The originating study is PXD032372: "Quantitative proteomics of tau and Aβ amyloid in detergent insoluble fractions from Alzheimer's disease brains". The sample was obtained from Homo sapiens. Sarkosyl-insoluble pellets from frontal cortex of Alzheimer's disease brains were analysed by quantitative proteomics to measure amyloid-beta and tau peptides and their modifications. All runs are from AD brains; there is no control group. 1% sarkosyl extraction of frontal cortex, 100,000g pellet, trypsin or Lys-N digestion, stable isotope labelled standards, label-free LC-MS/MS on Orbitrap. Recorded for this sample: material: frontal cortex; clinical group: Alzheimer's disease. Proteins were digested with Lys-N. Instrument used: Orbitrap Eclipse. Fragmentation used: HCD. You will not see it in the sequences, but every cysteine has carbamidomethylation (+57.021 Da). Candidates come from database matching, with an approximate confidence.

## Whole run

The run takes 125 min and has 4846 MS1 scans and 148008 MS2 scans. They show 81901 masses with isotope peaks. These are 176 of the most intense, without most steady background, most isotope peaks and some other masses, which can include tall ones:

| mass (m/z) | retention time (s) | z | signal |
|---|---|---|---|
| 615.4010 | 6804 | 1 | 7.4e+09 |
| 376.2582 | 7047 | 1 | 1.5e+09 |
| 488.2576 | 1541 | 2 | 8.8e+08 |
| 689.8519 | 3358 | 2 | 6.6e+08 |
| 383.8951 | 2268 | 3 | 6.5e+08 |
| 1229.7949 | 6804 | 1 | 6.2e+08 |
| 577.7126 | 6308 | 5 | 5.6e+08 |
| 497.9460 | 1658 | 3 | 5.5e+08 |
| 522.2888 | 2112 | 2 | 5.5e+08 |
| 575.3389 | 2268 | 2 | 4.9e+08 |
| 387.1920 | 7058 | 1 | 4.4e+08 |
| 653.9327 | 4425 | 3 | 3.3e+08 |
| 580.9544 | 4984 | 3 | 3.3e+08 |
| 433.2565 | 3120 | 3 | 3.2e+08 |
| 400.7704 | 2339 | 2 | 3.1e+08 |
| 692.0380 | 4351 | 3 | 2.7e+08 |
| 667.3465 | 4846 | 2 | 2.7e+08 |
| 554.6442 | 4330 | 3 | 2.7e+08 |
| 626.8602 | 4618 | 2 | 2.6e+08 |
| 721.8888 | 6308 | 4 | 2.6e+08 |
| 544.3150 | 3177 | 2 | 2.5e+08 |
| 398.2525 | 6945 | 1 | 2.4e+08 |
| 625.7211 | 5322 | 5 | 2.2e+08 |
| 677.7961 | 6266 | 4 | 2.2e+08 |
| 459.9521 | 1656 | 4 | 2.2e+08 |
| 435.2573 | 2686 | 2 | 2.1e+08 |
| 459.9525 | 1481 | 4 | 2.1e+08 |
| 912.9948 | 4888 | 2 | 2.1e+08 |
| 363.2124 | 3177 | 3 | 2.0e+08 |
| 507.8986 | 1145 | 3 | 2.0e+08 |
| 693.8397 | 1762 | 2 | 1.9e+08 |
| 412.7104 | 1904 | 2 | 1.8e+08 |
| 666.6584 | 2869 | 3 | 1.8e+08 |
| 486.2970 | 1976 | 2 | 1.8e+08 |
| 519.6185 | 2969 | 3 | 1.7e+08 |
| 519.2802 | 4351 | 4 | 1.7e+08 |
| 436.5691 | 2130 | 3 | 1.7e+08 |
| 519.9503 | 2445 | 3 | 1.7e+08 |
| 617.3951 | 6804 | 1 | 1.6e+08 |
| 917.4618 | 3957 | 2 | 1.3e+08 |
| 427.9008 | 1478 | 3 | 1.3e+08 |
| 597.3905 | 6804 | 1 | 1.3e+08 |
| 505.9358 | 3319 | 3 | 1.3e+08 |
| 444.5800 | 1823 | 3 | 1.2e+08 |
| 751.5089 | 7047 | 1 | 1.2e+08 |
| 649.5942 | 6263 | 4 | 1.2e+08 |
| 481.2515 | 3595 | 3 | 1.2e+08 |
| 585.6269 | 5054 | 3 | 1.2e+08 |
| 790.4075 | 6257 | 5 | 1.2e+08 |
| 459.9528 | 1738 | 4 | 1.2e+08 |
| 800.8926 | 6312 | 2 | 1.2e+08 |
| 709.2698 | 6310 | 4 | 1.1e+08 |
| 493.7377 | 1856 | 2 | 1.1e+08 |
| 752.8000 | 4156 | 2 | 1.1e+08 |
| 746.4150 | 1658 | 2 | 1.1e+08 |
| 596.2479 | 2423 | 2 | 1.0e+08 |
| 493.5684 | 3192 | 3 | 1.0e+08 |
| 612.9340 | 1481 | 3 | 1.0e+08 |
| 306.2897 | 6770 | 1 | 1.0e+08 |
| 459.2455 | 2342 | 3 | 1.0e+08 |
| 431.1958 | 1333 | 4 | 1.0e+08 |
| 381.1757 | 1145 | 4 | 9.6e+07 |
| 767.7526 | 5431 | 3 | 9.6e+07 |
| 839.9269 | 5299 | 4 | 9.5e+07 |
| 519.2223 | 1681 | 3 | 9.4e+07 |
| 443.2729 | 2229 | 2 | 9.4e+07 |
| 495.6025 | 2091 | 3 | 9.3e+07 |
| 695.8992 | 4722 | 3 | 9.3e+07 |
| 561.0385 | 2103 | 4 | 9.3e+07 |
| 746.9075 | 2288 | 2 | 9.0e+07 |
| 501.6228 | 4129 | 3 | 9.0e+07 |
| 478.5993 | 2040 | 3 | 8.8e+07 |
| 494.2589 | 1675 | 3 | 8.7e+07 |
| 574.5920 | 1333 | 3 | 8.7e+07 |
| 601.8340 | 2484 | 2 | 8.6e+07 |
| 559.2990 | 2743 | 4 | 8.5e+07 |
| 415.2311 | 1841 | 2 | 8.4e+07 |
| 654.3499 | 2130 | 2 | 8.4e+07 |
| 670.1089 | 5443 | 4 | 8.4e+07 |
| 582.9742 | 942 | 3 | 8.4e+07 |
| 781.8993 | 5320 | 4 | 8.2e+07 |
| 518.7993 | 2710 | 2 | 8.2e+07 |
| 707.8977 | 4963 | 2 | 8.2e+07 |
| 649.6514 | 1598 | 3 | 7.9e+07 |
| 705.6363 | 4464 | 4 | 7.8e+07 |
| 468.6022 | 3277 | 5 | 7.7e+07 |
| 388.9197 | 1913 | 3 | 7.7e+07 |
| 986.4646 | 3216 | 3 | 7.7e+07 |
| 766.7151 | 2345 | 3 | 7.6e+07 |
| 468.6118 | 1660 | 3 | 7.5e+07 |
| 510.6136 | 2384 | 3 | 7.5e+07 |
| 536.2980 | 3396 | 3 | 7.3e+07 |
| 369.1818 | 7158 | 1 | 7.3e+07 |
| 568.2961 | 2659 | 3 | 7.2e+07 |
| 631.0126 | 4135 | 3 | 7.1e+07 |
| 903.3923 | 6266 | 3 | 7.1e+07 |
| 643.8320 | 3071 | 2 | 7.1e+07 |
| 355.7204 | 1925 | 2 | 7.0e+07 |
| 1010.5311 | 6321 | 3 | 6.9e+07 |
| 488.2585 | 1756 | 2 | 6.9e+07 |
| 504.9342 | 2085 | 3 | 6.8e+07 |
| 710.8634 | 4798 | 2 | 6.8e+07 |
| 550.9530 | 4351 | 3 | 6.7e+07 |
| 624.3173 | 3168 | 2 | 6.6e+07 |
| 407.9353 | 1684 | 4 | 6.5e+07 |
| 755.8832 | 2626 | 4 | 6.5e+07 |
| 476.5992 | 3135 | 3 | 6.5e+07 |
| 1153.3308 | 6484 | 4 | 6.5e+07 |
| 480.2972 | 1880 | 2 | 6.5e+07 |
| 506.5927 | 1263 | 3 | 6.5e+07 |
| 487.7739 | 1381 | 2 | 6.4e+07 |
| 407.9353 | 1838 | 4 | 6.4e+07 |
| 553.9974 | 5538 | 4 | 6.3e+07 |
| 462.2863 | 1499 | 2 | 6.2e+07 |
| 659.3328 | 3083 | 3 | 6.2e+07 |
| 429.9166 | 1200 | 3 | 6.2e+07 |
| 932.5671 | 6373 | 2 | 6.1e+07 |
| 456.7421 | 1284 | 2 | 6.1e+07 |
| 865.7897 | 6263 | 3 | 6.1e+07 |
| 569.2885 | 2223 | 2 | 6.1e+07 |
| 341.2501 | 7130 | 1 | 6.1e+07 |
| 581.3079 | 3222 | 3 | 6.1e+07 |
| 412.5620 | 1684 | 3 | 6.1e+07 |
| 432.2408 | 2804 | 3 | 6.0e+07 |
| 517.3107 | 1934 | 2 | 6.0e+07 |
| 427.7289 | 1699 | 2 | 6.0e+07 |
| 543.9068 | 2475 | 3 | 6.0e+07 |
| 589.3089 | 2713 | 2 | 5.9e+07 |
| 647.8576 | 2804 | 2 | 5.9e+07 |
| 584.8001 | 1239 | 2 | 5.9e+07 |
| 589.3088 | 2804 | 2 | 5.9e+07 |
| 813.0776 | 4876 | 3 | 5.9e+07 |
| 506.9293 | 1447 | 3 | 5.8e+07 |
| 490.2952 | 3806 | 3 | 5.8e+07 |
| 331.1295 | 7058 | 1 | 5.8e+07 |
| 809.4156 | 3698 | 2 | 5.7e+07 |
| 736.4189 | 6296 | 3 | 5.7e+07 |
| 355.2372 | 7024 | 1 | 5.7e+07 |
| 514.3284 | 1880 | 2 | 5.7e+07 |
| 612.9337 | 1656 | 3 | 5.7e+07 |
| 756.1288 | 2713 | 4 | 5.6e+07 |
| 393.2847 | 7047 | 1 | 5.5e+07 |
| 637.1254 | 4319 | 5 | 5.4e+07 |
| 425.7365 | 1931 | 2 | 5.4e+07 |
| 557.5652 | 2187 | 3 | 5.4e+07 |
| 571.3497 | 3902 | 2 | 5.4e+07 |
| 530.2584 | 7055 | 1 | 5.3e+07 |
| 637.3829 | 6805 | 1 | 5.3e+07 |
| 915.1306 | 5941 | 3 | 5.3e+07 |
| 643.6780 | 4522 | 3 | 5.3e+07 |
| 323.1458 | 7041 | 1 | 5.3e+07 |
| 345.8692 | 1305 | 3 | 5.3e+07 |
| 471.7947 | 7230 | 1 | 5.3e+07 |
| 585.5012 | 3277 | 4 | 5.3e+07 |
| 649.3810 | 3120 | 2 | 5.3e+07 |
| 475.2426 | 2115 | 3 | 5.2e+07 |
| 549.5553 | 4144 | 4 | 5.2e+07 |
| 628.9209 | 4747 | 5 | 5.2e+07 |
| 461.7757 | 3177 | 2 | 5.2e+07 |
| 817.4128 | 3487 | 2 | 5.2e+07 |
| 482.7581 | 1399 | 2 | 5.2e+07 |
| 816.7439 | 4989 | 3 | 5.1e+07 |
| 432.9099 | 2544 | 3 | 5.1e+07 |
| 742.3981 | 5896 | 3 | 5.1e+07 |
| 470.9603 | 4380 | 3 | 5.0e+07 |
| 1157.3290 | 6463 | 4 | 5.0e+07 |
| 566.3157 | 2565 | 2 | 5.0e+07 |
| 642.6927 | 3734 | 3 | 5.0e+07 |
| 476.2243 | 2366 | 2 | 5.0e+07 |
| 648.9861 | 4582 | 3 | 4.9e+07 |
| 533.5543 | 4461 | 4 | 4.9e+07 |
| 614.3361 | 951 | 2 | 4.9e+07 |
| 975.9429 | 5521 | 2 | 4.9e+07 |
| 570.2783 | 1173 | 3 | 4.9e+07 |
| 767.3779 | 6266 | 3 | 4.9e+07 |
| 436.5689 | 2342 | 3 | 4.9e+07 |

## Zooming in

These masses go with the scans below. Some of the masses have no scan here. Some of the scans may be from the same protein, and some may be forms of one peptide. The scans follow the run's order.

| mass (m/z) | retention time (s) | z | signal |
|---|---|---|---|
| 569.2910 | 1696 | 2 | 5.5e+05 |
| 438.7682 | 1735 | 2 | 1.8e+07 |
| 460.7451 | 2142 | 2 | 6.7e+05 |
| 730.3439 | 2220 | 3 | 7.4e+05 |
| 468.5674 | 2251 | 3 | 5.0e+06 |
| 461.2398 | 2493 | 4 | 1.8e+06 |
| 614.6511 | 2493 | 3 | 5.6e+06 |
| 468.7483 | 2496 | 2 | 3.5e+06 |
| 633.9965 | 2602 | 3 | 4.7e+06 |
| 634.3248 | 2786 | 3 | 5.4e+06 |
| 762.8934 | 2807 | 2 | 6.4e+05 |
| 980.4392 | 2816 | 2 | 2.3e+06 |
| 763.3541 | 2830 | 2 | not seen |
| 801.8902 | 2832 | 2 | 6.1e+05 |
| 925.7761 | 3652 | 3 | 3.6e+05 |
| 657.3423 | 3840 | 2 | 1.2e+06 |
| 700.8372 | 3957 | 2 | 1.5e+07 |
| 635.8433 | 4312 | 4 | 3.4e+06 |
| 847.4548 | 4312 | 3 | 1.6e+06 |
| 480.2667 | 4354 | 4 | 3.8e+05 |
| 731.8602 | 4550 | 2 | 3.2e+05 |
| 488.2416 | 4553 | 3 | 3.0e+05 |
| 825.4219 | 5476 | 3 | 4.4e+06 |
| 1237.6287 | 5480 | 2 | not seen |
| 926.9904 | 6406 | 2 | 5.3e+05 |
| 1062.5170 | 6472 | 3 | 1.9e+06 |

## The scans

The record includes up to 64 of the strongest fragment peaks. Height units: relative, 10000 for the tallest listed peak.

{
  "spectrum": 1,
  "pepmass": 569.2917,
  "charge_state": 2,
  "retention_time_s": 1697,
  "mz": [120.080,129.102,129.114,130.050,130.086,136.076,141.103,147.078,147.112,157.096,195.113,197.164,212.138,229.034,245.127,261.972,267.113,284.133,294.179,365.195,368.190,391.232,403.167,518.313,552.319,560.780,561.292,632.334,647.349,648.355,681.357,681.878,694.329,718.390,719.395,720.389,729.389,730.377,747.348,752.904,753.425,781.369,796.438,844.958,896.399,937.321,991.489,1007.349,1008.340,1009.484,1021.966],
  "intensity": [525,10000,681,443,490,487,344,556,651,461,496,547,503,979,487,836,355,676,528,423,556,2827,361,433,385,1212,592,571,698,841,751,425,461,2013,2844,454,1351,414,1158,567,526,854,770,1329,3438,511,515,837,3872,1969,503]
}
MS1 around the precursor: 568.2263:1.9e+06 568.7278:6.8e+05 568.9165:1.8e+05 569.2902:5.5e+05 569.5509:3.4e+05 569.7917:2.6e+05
Match: KLDSSSEPFK
Estimated confidence: confident, 99%
Other candidates: none
Protein: TSC22 domain family protein 1 (TSC22D1, Q15714)
Peak labels: 120.080 (imm F), 129.102 (y1-H2O), 130.086 (y1-NH3), 147.112 (y1), 294.179 (y2), 391.232 (y3), 560.780 (parent-NH3 2+), 694.329 (y6), 747.348 (b7), 781.369 (y7), 896.399 (y8), 1009.484 (y9)

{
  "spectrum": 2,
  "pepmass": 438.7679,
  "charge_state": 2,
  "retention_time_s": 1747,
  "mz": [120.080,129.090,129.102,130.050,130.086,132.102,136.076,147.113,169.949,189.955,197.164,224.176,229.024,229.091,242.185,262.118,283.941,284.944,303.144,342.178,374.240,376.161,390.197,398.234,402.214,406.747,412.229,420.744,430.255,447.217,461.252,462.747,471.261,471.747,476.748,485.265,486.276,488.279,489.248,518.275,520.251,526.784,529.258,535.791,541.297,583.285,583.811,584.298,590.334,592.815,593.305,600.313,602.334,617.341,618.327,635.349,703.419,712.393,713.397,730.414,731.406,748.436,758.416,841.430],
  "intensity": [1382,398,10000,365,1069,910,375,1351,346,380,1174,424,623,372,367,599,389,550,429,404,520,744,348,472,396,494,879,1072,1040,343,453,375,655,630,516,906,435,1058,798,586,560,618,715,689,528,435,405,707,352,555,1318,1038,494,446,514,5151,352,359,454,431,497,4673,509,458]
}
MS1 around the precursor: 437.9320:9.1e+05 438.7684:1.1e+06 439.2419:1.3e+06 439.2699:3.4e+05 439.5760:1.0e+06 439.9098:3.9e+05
Match: KLFNNLK
Estimated confidence: confident, 99%
Other candidates: none
Protein: Cytochrome b-c1 complex subunit 6, mitochondrial (UQCRH, P07919) (or a close relative)
Peak labels: 120.080 (imm F), 129.102 (y1-H2O), 130.086 (y1-NH3), 147.113 (y1), 224.176 (b2-H2O), 242.185 (b2), 342.178 (int. NNL), 374.240 (y3), 376.161 (int. FNN), 430.255 (parent-NH3 2+), 471.261 (y4-NH3), 486.276 (b4-NH3), 488.279 (y4), 489.248 (int. LFNN), 600.313 (b5-NH3), 617.341 (b5), 618.327 (y5-NH3), 635.349 (y5), 713.397 (b6-NH3), 730.414 (b6), 731.406 (y6-NH3), 748.436 (y6)

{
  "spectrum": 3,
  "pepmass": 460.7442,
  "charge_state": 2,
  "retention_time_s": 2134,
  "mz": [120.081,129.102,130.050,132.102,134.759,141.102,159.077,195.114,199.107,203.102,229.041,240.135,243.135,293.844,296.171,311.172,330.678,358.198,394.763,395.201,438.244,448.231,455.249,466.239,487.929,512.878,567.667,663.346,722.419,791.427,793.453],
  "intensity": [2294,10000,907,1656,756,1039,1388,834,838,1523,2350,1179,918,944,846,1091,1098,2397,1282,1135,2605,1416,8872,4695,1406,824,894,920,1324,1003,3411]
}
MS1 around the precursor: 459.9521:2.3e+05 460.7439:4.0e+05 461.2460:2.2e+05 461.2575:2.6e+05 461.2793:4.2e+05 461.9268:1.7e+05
Match: (ac)-SKAHPPEL
Estimated confidence: confident, 99%
Other candidates: none
Protein: Putative small nuclear ribonucleoprotein G-like protein 15 (SNRPGP15, A8MWD9) (or a close relative)
Peak labels: 130.050 (b1), 132.102 (y1), 195.114 (int. PP), 240.135 (b2-H2O), 243.135 (y2-H2O), 311.172 (b3-H2O), 330.678 (b6 2+), 358.198 (y3), 395.201 (b7 2+), 438.244 (a4), 448.231 (b4-H2O), 455.249 (y4), 466.239 (b4), 663.346 (y6)

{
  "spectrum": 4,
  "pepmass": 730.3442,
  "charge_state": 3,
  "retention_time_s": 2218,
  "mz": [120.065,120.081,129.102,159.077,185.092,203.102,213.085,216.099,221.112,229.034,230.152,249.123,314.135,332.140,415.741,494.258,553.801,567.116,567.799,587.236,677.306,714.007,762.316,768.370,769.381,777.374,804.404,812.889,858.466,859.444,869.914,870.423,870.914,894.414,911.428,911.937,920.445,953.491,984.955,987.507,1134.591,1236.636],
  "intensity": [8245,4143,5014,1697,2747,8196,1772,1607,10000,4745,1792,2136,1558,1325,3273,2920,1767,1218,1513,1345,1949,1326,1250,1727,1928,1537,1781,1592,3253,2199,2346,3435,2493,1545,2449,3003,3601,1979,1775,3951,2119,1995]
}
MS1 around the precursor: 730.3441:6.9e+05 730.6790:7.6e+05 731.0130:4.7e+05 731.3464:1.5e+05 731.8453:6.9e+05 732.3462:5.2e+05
Match: KTKSENGLEFTSSGSANTETT
Estimated confidence: confident, 99%
Other candidates: none
Protein: Non-selective voltage-gated ion channel VDAC1 (VDAC1, P21796)
Peak labels: 120.065 (y1), 120.081 (imm F), 159.077 (int. SA), 203.102 (y2-H2O), 216.099 (int. NT), 221.112 (y2), 230.152 (b2), 249.123 (int. FT), 332.140 (y3-H2O), 494.258 (b9 2+), 567.799 (b10 2+), 762.316 (y8-H2O), 768.370 (b15-H2O 2+), 777.374 (b15 2+), 812.889 (b16 2+), 858.466 (b8), 869.914 (b17 2+), 870.423 (b17 2+ M+1), 911.428 (b18-H2O 2+), 911.937 (b18-NH3 2+), 920.445 (b18 2+), 984.955 (b19 2+), 987.507 (b9), 1134.591 (b10)

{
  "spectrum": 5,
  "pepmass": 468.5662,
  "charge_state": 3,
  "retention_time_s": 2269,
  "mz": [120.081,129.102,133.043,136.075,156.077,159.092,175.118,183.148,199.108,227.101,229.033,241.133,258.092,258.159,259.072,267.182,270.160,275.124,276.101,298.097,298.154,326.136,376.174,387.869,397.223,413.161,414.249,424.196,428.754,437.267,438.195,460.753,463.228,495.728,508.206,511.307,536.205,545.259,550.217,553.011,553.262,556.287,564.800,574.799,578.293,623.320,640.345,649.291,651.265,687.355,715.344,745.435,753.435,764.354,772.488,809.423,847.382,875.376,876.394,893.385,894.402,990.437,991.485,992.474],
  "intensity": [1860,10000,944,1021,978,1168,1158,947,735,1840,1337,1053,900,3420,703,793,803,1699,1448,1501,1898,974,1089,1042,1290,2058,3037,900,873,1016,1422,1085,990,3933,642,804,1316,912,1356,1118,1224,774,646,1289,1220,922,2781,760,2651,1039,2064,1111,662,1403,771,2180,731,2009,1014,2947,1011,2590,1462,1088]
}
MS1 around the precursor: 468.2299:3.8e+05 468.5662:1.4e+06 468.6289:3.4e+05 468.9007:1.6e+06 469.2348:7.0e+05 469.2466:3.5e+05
Match: KWVPEITHHCP
Estimated confidence: confident, 99%
Other candidates: none
Protein: Cell division control protein 42 homolog (CDC42, P60953)
Peak labels: 133.043 (imm C(cam)), 159.092 (imm W), 258.092 (y2-H2O), 276.101 (y2), 298.154 (b2-NH3), 326.136 (y5 2+), 376.174 (int. THH), 397.223 (b3-NH3), 413.161 (y3), 414.249 (b3), 438.195 (y7-H2O 2+), 495.728 (y8 2+), 511.307 (b4), 536.205 (int. THHC), 545.259 (y9 2+), 550.217 (y4), 556.287 (b9-NH3 2+), 564.800 (b9 2+), 578.293 (int. PEITH), 623.320 (b5-NH3), 640.345 (b5), 651.265 (y5), 753.435 (b6), 764.354 (y6), 875.376 (y7-H2O), 893.385 (y7), 990.437 (y8)

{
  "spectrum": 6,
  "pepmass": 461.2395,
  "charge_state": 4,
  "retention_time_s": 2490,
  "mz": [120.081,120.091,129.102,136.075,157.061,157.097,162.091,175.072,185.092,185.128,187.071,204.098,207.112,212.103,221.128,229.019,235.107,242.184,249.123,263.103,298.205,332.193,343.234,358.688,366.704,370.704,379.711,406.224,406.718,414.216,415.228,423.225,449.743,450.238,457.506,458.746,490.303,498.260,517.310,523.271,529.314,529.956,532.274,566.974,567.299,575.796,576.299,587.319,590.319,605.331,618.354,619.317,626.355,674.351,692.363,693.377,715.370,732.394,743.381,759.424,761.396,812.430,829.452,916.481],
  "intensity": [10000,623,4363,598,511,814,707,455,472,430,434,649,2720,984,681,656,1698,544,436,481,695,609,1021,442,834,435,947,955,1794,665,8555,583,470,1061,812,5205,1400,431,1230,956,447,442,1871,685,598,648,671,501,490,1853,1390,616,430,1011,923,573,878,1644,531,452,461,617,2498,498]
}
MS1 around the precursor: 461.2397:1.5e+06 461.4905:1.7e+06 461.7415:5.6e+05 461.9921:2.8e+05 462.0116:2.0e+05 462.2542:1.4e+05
Match: KLTFDSSFSPNTGKKNA
Estimated confidence: confident, 99%
Other candidates: none
Protein: Non-selective voltage-gated ion channel VDAC1 (VDAC1, P21796)
Peak labels: 120.081 (imm F), 157.061 (int. SS-H2O), 157.097 (int. SP-CO), 175.072 (int. SS), 185.092 (int. SP), 187.071 (y2-NH3), 204.098 (y2), 207.112 (int. SF-CO), 212.103 (int. PN), 221.128 (int. TF-CO), 235.107 (int. SF), 242.184 (b2), 249.123 (int. TF), 263.103 (int. FD), 332.193 (y3), 343.234 (b3), 366.704 (y7 2+), 406.224 (y8-H2O 2+), 406.718 (y8-NH3 2+), 415.228 (y8 2+), 449.743 (y9-H2O 2+), 450.238 (y9-NH3 2+), 458.746 (y9 2+), 490.303 (b4), 517.310 (y5), 523.271 (y10-H2O 2+), 532.274 (y10 2+), 575.796 (y11 2+), 576.299 (y11 2+ M+1), 587.319 (b5-H2O), 605.331 (b5), 618.354 (y6), 619.317 (y12 2+), 674.351 (b6-H2O), 692.363 (b6), 715.370 (y7-NH3), 732.394 (y7), 812.430 (y8-NH3), 829.452 (y8), 916.481 (y9)

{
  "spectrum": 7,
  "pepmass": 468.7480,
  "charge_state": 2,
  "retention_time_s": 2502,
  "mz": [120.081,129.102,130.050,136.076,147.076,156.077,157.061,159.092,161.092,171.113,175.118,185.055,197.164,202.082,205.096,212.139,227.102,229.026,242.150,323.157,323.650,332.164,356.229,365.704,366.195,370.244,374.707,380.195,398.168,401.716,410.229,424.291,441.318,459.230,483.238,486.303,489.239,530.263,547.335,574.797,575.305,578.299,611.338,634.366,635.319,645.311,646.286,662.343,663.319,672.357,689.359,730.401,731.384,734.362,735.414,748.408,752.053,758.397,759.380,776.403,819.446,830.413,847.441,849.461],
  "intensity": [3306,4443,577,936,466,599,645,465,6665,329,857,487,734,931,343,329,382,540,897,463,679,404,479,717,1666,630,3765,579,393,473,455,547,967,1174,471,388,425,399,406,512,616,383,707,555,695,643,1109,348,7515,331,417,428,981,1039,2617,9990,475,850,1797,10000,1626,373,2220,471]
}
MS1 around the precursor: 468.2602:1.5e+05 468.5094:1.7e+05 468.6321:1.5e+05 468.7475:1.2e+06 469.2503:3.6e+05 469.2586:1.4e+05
Match: SNTRFGIAA
Estimated confidence: confident, 99%
Other candidates: none
Protein: Non-selective voltage-gated ion channel VDAC1 (VDAC1, P21796)
Peak labels: 120.081 (imm F), 161.092 (y2), 171.113 (int. GI), 185.055 (b2-NH3), 202.082 (b2), 205.096 (int. FG), 242.150 (int. GIA), 323.157 (b6-H2O 2+), 323.650 (b6-NH3 2+), 332.164 (b6 2+), 380.195 (b7-NH3 2+), 459.230 (b4), 634.366 (y6), 645.311 (b6-H2O), 663.319 (b6), 735.414 (y7), 748.408 (a7), 758.397 (b7-H2O), 759.380 (b7-NH3), 776.403 (b7), 819.446 (a8), 830.413 (b8-NH3), 847.441 (b8), 849.461 (y8)

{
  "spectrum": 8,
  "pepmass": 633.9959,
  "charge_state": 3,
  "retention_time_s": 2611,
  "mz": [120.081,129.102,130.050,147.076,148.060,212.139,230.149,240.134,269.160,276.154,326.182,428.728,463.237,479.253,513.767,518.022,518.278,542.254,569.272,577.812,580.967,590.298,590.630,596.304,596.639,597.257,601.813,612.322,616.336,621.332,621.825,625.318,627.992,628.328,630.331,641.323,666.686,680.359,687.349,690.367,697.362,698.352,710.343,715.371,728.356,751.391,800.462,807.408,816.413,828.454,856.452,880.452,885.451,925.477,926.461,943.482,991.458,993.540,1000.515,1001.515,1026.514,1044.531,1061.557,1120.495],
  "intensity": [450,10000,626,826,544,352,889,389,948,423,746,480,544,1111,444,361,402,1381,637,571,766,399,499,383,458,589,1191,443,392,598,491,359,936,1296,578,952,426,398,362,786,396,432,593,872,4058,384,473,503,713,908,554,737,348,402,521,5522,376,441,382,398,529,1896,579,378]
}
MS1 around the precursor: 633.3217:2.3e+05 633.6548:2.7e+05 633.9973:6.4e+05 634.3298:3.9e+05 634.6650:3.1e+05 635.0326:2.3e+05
Match: QIRETSLDTKSVSEGHL
Estimated confidence: fairly confident, 90%
Other candidates: none
Protein: Glial fibrillary acidic protein (GFAP, P14136)
Peak labels: 212.139 (int. TK-H2O), 230.149 (int. TK), 269.160 (y2), 326.182 (y3), 428.728 (y8 2+), 463.237 (b8-H2O 2+), 479.253 (y9 2+), 513.767 (b9-H2O 2+), 542.254 (y5), 577.812 (b10-H2O 2+), 621.332 (b11-H2O 2+), 627.992 (parent-H2O 3+), 628.328 (parent-H2O 3+ M+1), 630.331 (b11 2+), 641.323 (y6), 687.349 (y13 2+), 697.362 (b6-H2O), 698.352 (b6-NH3), 710.343 (y7-H2O), 715.371 (b6), 728.356 (y7), 800.462 (a7), 807.408 (b15-H2O 2+), 816.413 (b15 2+), 828.454 (b7), 856.452 (y8), 925.477 (b8-H2O), 926.461 (b8-NH3), 943.482 (b8), 1026.514 (b9-H2O), 1044.531 (b9)

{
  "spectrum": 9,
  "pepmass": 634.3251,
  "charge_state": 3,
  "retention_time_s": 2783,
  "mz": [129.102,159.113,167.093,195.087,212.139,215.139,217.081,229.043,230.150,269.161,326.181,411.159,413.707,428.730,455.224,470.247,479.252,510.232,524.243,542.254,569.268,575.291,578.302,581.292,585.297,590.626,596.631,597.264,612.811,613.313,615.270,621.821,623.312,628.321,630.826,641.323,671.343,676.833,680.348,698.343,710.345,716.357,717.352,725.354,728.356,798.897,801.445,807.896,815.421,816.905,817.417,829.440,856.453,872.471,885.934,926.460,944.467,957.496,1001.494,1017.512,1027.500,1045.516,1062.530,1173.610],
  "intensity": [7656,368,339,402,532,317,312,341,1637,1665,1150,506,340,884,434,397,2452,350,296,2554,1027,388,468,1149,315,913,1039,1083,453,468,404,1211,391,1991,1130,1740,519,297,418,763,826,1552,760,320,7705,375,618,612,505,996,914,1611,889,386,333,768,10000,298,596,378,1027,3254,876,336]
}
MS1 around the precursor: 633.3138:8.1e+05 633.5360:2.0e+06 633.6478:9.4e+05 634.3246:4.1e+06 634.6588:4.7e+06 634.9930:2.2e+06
Match: KAVKN(deam)SAESEGM(ox)RRAHI
Estimated confidence: tentative, 45%
Other candidates: none of these [tentative, 55%]
Protein: Xaa-Pro aminopeptidase 1 (XPNPEP1, Q9NQW7), if the peptide is right
Peak labels: 269.161 (y2), 428.730 (y7 2+), 628.321 (parent-H2O 3+), 801.445 (a8), 807.896 (b15-H2O 2+), 816.905 (b15 2+), 829.440 (b8), 856.453 (y7), 1017.512 (a10), 1027.500 (b10-H2O), 1045.516 (b10)

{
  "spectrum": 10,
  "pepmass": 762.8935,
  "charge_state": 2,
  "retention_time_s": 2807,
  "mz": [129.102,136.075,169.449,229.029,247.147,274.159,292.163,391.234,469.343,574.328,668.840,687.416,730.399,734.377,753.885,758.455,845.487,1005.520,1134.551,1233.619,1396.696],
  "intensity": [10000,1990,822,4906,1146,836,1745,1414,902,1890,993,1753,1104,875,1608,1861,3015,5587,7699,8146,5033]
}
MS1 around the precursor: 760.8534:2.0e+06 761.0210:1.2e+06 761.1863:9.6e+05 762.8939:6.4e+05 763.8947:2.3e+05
Match: KYVECSALTQRGL
Estimated confidence: confident, 99%
Other candidates: none
Protein: a variant or close relative of Cell division control protein 42 homolog (CDC42, P60953)
Peak labels: 136.075 (imm Y), 274.159 (b2-H2O), 292.163 (b2), 391.234 (b3), 574.328 (y5), 668.840 (b11 2+), 687.416 (y6), 753.885 (parent-H2O 2+), 758.455 (y7), 845.487 (y8), 1005.520 (y9), 1134.551 (y10), 1233.619 (y11), 1396.696 (y12)

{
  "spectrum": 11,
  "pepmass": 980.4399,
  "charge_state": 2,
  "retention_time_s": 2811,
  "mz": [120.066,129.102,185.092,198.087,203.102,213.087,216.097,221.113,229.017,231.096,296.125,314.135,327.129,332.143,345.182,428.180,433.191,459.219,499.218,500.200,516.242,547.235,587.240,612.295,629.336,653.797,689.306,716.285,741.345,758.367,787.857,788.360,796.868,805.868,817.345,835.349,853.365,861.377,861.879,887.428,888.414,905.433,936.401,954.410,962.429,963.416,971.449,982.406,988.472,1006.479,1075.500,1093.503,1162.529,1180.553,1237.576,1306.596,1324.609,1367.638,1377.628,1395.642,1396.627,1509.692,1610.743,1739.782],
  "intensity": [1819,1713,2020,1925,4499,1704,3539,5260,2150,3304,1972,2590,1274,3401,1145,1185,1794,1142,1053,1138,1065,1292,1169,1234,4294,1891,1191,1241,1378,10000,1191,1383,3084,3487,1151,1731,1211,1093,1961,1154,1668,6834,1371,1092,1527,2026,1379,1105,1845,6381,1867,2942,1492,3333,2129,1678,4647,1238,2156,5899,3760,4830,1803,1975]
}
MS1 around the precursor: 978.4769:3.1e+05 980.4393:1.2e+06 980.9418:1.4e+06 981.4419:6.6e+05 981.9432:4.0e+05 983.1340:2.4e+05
Against scan 4, this peptide measures about 229.15 Da lighter. Shared peaks include that scan's y1 and y2. Moved by the same mass, divided by the ion's charge: scan 4's b8 to 629.336 (b6 here), b9 to 758.367 (b7 here), b10 to 905.433 (b8 here), b18 2+ to 805.868 (b16 2+ here).
Match: KSENGLEFTSSGSANTETT
Estimated confidence: confident, 99%
Other candidates: none
Protein: Non-selective voltage-gated ion channel VDAC1 (VDAC1, P21796)
Peak labels: 120.066 (y1), 198.087 (int. NT-H2O), 203.102 (y2-H2O), 213.087 (int. TE-H2O), 216.097 (int. NT), 221.113 (y2), 231.096 (int. TE), 332.143 (y3-H2O), 345.182 (b3), 433.191 (y4-H2O), 459.219 (b4), 499.218 (b5-NH3), 516.242 (b5), 547.235 (y5-H2O), 612.295 (b6-NH3), 629.336 (b6), 653.797 (b13-H2O 2+), 689.306 (b14-H2O 2+), 741.345 (b7-NH3), 758.367 (b7), 796.868 (b16-H2O 2+), 805.868 (b16 2+), 861.377 (b17-H2O 2+), 861.879 (b17-NH3 2+), 887.428 (b8-H2O), 888.414 (b8-NH3), 905.433 (b8), 936.401 (y10-H2O), 954.410 (y10), 971.449 (parent-H2O 2+), 988.472 (b9-H2O), 1006.479 (b9), 1075.500 (b10-H2O), 1093.503 (b10), 1162.529 (b11-H2O), 1180.553 (b11), 1237.576 (b12), 1306.596 (b13-H2O), 1324.609 (b13), 1367.638 (a14), 1377.628 (b14-H2O), 1395.642 (b14), 1509.692 (b15), 1610.743 (b16), 1739.782 (b17)

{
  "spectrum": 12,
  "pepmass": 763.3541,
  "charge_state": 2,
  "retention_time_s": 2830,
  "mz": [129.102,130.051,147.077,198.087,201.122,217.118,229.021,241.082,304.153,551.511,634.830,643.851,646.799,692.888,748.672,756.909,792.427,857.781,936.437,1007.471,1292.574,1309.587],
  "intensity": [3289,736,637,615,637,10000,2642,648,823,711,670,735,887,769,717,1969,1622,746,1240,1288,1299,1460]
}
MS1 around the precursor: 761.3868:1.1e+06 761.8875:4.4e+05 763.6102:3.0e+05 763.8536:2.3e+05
Match: KSTVEDFEANTSPT
Estimated confidence: fairly confident, 90%
Other candidates: none
Protein: Protein FAM171B (FAM171B, Q6P995)
Peak labels: 201.122 (int. TV), 217.118 (y2), 304.153 (y3), 936.437 (b8), 1007.471 (b9), 1292.574 (b12-NH3), 1309.587 (b12)

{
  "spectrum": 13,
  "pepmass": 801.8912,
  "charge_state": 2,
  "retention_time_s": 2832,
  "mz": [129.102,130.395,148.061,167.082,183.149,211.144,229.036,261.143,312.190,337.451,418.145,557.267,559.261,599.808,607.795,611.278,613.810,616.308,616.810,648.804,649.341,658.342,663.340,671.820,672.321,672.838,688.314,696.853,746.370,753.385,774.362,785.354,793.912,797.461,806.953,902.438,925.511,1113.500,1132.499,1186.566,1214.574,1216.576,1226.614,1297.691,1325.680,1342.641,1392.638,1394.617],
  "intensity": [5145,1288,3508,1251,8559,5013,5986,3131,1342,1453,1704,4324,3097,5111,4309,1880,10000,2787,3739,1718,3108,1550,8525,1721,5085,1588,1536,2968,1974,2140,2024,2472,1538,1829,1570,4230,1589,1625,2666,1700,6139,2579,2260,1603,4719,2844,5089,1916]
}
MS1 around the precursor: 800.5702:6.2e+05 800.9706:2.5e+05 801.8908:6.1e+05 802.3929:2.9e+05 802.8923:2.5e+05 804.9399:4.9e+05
Match: PLTTVREQCEQLE
Estimated confidence: confident, 99%
Other candidates: none
Protein: Cytochrome b-c1 complex subunit 6, mitochondrial (UQCRH, P07919) (or a close relative)
Peak labels: 148.061 (y1), 183.149 (a2), 211.144 (b2), 261.143 (y2), 312.190 (b3), 607.795 (b10 2+), 671.820 (b11 2+), 688.314 (y11-NH3 2+), 797.461 (b7), 925.511 (b8), 1214.574 (b10), 1342.641 (b11), 1392.638 (y11)

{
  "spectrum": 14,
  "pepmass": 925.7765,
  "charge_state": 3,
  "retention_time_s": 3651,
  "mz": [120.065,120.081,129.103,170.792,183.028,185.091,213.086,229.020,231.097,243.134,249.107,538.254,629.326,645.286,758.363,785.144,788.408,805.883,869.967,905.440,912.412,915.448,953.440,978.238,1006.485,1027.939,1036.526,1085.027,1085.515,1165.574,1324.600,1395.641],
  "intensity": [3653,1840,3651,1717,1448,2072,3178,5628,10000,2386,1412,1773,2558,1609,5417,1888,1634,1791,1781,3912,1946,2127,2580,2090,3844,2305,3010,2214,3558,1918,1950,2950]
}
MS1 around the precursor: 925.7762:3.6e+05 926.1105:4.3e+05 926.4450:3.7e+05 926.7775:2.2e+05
Relative to scan 11, the neutral mass is about 815.44 Da heavier. Shared peaks include that scan's b6, b7, b8, b9, b13, b14, b16 2+ and y1.
Match: KSENGLEFTSSGSANTETTKVTGSLET
Estimated confidence: fairly confident, 90%
Other candidates: none
Protein: Non-selective voltage-gated ion channel VDAC1 (VDAC1, P21796)
Peak labels: 120.065 (y1), 120.081 (imm F), 231.097 (y2-H2O), 243.134 (int. LE), 249.107 (y2), 538.254 (b10-H2O 2+), 629.326 (b6), 758.363 (b7), 805.883 (b16 2+), 905.440 (b8), 912.412 (b18-NH3 2+), 1006.485 (b9), 1085.027 (b21 2+), 1165.574 (y11), 1324.600 (b13), 1395.641 (b14)

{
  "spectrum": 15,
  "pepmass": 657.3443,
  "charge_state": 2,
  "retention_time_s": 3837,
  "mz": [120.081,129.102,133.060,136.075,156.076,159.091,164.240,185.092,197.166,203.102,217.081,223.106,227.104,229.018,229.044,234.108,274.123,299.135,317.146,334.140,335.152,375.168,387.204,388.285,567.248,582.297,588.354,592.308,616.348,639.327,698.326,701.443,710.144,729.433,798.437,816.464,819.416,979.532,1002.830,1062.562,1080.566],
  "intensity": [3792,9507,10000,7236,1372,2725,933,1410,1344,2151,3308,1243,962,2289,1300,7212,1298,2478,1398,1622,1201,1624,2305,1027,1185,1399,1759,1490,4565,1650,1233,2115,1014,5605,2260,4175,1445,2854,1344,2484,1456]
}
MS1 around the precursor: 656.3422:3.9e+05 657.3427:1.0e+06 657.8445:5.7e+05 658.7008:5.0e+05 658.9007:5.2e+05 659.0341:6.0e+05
Match: KTCLLISYTTN
Estimated confidence: confident, 99%
Other candidates: none
Protein: Cell division control protein 42 homolog (CDC42, P60953) (or a close relative)
Peak labels: 133.060 (y1), 136.075 (imm Y), 185.092 (int. TT-H2O), 203.102 (int. TT), 217.081 (y2-NH3), 234.108 (y2), 274.123 (int. CL), 317.146 (y3-H2O), 335.152 (y3), 375.168 (int. TCL), 387.204 (int. CLL), 567.248 (y5-H2O), 588.354 (a5), 616.348 (b5), 698.326 (y6), 729.433 (b6), 816.464 (b7), 979.532 (b8), 1062.562 (b9-H2O), 1080.566 (b9)

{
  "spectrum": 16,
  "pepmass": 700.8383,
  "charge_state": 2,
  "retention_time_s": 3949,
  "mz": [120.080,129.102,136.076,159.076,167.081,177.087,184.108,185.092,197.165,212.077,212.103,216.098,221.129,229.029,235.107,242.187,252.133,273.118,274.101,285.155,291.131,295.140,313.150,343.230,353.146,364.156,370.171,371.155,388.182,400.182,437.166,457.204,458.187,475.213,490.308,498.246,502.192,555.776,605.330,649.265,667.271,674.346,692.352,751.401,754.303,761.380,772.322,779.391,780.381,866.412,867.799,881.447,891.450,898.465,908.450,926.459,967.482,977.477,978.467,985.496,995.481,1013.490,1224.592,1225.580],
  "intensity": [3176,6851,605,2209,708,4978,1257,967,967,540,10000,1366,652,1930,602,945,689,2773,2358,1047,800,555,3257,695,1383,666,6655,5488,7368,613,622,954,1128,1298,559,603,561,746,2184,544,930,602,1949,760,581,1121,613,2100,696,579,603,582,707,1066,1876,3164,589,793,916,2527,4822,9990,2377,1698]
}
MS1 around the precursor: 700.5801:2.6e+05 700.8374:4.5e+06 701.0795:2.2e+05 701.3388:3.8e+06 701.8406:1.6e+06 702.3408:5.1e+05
Relative to scan 6, the neutral mass is about 441.27 Da lighter. The peaks in common include that scan's b2, b3, b4, b5 and b6. Shifted by that mass: scan 6's y6 to 177.087 (y2 here), y7 to 291.131 (y3 here), y8 to 388.182 (y4 here), y9 to 475.213 (y5 here).
Match: KLTFDSSFSPNTG
Estimated confidence: confident, 99%
Other candidates: none
Protein: Non-selective voltage-gated ion channel VDAC1 (VDAC1, P21796)
Peak labels: 120.080 (imm F), 159.076 (y2-H2O), 167.081 (int. SP-H2O), 177.087 (y2), 184.108 (int. PN-CO), 185.092 (int. SP), 212.103 (int. PN), 216.098 (int. NT), 235.107 (int. SF), 242.187 (b2), 273.118 (y3-H2O), 274.101 (y3-NH3), 291.131 (y3), 295.140 (int. PNT-H2O), 313.150 (int. PNT), 343.230 (b3), 370.171 (y4-H2O), 371.155 (y4-NH3), 388.182 (y4), 400.182 (int. SPNT), 437.166 (int. FDSS), 457.204 (y5-H2O), 458.187 (y5-NH3), 475.213 (y5), 490.308 (b4), 498.246 (b9-H2O 2+), 555.776 (b10 2+), 605.330 (b5), 674.346 (b6-H2O), 692.352 (b6), 751.401 (a7), 761.380 (b7-H2O), 779.391 (b7), 898.465 (a8), 908.450 (b8-H2O), 926.459 (b8), 985.496 (a9), 995.481 (b9-H2O), 1013.490 (b9), 1224.592 (b11)

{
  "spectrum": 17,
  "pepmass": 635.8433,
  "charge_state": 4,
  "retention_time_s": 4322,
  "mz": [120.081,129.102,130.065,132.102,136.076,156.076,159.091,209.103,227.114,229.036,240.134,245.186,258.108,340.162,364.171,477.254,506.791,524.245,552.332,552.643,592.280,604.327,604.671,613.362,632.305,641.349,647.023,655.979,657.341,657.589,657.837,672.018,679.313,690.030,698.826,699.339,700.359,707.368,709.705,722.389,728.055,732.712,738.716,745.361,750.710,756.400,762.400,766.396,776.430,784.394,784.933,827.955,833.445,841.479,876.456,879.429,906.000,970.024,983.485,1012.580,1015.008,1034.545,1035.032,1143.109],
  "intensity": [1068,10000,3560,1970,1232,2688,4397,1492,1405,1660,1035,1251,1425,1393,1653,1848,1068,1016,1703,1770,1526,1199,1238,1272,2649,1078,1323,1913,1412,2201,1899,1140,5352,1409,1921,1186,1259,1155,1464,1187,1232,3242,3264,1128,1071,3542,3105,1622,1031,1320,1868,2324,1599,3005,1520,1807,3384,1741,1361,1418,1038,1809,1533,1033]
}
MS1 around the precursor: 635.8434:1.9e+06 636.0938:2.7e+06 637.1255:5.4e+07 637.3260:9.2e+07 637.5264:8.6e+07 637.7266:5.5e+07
Match: KEQIKELIEKNSQLEQENNLL
Estimated confidence: fairly confident, 90%
Other candidates: none
Protein: TSC22 domain family protein 1 (TSC22D1, Q15714)
Peak labels: 132.102 (y1), 240.134 (b2-H2O), 245.186 (y2), 604.327 (b15 3+), 647.023 (b16 3+), 690.030 (b17 3+), 728.055 (b18 3+), 776.430 (b13-NH3 2+), 784.933 (b13 2+), 841.479 (b14 2+), 906.000 (b15 2+), 970.024 (b16 2+), 1034.545 (b17 2+)

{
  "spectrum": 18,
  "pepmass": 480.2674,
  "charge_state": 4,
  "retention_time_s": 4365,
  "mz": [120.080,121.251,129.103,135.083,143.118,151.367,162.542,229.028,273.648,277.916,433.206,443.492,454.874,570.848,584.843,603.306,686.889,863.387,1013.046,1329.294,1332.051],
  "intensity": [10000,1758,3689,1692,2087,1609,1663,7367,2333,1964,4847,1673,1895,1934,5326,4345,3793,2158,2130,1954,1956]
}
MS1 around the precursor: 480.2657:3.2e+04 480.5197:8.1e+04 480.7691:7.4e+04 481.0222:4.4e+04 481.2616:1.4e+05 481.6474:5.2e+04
Match: KRELDRLLSGFGLERE
Estimated confidence: fairly confident, 90%
Other candidates: none
Protein: Tensin-1 (TNS1, Q9HBL0)
Peak labels: 120.080 (imm F), 273.648 (y4 2+), 433.206 (y3), 584.843 (b10 2+), 603.306 (y5), 686.889 (b12 2+)

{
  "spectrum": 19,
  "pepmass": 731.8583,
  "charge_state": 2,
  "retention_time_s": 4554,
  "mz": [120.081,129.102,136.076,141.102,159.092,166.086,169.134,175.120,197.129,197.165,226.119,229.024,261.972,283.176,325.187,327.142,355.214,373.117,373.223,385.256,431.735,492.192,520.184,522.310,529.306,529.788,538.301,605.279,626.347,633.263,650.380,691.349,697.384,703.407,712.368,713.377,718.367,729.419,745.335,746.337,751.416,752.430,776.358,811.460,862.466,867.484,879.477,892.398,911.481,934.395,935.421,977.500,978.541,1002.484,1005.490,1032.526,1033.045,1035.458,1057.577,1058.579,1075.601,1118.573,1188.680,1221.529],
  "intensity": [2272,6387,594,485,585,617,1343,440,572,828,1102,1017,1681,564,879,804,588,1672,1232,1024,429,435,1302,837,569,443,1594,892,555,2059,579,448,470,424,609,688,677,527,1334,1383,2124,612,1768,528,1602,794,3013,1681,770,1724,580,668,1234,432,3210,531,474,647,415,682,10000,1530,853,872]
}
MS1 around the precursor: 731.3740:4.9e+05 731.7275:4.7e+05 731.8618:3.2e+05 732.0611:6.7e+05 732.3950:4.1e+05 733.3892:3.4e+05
Match: KIWTPDTFFHNG
Estimated confidence: fairly confident, 90%
Other candidates: none
Protein: Gamma-aminobutyric acid receptor subunit alpha-1 (GABRA1, P14867) (or a close relative)
Peak labels: 120.081 (imm F), 159.092 (imm W), 327.142 (y3), 529.306 (b4), 934.395 (y8), 1035.458 (y9), 1118.573 (b9-H2O), 1221.529 (y10)
Probably mixed in: KMIPCDFLIPVQTQHPIR, 3+, precursor 731.73. Ions: 175.120 (y1), 373.223 (b3), 385.256 (y3), 522.310 (y4), 745.335 (b6), 751.416 (y6), 879.477 (y7), 892.398 (b7), 978.541 (y8), 1005.490 (b8), 1075.601 (y9), 1188.680 (y10)

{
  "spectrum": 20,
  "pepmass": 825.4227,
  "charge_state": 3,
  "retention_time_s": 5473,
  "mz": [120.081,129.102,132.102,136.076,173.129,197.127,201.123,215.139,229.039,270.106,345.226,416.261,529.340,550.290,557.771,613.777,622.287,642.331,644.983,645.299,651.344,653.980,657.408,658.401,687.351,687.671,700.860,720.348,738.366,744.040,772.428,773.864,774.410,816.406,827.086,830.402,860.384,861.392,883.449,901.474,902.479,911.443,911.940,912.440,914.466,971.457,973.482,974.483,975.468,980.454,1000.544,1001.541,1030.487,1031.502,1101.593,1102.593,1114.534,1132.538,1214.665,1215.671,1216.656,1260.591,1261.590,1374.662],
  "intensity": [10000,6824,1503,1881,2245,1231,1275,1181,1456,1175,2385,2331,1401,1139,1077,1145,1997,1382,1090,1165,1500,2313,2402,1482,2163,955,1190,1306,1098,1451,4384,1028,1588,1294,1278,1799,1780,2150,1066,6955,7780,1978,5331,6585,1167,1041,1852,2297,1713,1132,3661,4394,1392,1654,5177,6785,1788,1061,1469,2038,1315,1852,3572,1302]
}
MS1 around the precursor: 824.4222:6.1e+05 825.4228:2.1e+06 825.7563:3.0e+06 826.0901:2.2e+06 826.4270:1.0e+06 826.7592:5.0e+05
Match: KWNTDNTLGTEITVEDQLARGL
Estimated confidence: confident, 99%
Other candidates: none
Protein: Non-selective voltage-gated ion channel VDAC1 (VDAC1, P21796)
Peak labels: 132.102 (y1), 345.226 (y3), 416.261 (y4), 529.340 (y5), 557.771 (b10-NH3 2+), 622.287 (b11-NH3 2+), 645.299 (b5), 657.408 (y6), 687.351 (b12 2+), 772.428 (y7), 860.384 (b7), 883.449 (y8-H2O), 901.474 (y8), 902.479 (y8 M+1), 973.482 (b8), 1000.544 (y9), 1001.541 (y9 M+1), 1030.487 (b9), 1101.593 (y10), 1102.593 (y10 M+1), 1114.534 (b10-NH3), 1214.665 (y11), 1215.671 (y11 M+1), 1260.591 (b11)

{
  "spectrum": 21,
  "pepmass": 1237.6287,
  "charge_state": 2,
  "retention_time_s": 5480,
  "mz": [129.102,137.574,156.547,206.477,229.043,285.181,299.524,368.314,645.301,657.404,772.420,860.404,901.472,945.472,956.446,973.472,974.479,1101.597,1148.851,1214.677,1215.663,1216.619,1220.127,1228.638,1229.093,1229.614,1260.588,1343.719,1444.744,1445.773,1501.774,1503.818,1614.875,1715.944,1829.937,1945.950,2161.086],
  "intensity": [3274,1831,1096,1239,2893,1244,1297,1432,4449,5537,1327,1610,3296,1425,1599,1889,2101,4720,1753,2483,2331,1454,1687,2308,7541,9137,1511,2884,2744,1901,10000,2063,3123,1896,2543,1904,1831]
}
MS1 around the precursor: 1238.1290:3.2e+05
Same neutral mass as scan 20, in a different charge state and at about the same time. The peaks in common include that scan's b5, b8, b11, y6, y7, y8, y10 and y11.
Match: KWNTDNTLGTEITVEDQLARGL
Estimated confidence: confident, 99%
Other candidates: none
Protein: Non-selective voltage-gated ion channel VDAC1 (VDAC1, P21796)
Peak labels: 645.301 (b5), 657.404 (y6), 772.420 (y7), 860.404 (b7), 901.472 (y8), 956.446 (b8-NH3), 973.472 (b8), 974.479 (b8 M+1), 1101.597 (y10), 1214.677 (y11), 1228.638 (parent-H2O 2+), 1229.093 (parent-NH3 2+), 1260.588 (b11), 1343.719 (y12), 1444.744 (y13), 1501.774 (y14), 1614.875 (y15), 1715.944 (y16), 1829.937 (y17), 1945.950 (b17)

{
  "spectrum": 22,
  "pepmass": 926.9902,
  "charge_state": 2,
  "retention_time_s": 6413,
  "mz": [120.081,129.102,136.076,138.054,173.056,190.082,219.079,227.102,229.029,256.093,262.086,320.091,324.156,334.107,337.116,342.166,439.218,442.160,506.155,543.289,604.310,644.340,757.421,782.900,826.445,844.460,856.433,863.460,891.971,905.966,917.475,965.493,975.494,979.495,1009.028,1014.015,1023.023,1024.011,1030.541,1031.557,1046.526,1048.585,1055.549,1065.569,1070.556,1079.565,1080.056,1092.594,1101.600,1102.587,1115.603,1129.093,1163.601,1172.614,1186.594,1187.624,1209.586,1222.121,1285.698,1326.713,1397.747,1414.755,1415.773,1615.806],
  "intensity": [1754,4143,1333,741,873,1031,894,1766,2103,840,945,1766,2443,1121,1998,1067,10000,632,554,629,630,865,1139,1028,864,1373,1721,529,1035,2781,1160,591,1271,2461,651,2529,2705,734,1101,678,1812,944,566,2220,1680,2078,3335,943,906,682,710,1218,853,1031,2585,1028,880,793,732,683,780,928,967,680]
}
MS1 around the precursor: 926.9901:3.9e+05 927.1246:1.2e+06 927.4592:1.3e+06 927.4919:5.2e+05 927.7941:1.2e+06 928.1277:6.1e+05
Match: KNVFDEAILAALEPPEP
Estimated confidence: confident, 99%
Other candidates: none
Protein: Cell division control protein 42 homolog (CDC42, P60953)
Peak labels: 120.081 (imm F), 227.102 (y2-H2O), 324.156 (y3-H2O), 342.166 (y3), 439.218 (y4), 604.310 (b5), 917.475 (b8), 1030.541 (b9), 1031.557 (y10-H2O), 1101.600 (b10), 1172.614 (b11), 1285.698 (b12), 1397.747 (b13-NH3), 1414.755 (b13)

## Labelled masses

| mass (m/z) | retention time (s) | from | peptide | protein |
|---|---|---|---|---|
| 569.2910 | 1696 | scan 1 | KLDSSSEPFK | TSC22D1 |
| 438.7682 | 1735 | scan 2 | KLFNNLK | UQCRH (or a close relative) |
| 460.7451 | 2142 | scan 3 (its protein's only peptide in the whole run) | (ac)-SKAHPPEL | SNRPGP15 (or a close relative) (rests on one peptide) |
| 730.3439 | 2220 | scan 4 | KTKSENGLEFTSSGSANTETT | VDAC1 |
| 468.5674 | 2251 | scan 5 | KWVPEITHHCP | CDC42 |
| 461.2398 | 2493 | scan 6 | KLTFDSSFSPNTGKKNA | VDAC1 |
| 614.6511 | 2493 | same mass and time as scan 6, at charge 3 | KLTFDSSFSPNTGKKNA | VDAC1 |
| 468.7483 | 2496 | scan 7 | SNTRFGIAA | VDAC1 |
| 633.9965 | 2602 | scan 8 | QIRETSLDTKSVSEGHL | GFAP |
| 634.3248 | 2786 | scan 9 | KAVKN(deam)SAESEGM(ox)RRAHI (only a guess) | XPNPEP1, if the peptide is right |
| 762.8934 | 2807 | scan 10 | KYVECSALTQRGL | a variant or close relative of CDC42 |
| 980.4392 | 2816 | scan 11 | KSENGLEFTSSGSANTETT | VDAC1 |
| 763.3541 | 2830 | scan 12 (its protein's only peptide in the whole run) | KSTVEDFEANTSPT | FAM171B (rests on one peptide) |
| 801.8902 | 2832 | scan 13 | PLTTVREQCEQLE | UQCRH (or a close relative) |
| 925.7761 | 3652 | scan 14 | KSENGLEFTSSGSANTETTKVTGSLET | VDAC1 |
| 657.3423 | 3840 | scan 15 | KTCLLISYTTN | CDC42 (or a close relative) |
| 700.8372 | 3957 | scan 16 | KLTFDSSFSPNTG | VDAC1 |
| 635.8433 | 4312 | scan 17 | KEQIKELIEKNSQLEQENNLL | TSC22D1 |
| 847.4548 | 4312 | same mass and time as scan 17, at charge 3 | KEQIKELIEKNSQLEQENNLL | TSC22D1 |
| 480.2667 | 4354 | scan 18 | KRELDRLLSGFGLERE | TNS1 |
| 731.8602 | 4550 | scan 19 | KIWTPDTFFHNG | GABRA1 (or a close relative) |
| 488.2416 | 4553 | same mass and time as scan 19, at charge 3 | KIWTPDTFFHNG | GABRA1 (or a close relative) |
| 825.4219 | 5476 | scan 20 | KWNTDNTLGTEITVEDQLARGL | VDAC1 |
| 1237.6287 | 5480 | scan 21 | KWNTDNTLGTEITVEDQLARGL | VDAC1 |
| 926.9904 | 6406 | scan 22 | KNVFDEAILAALEPPEP | CDC42 |
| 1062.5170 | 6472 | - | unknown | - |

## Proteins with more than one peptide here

- Scans 1 and 17: 2 peptides of TSC22 domain family protein 1 (TSC22D1, Q15714). These scans cover residues 411-420 and 1007-1027 of its 1073 residues.
- Scans 2 and 13: 2 peptides of Cytochrome b-c1 complex subunit 6, mitochondrial (UQCRH, P07919). These scans cover residues 29-41 and 85-91 of its 91 residues. Each could also come from a close relative.
- Scans 4, 6, 7, 11, 14, 16, 20 and 21: 7 peptides of Non-selective voltage-gated ion channel VDAC1 (VDAC1, P21796). These scans cover residues 32-60, 74-112 and 215-223 of its 283 residues.
- Scans 5, 10, 15 and 22: 4 peptides of Cell division control protein 42 homolog (CDC42, P60953) or of its close relatives.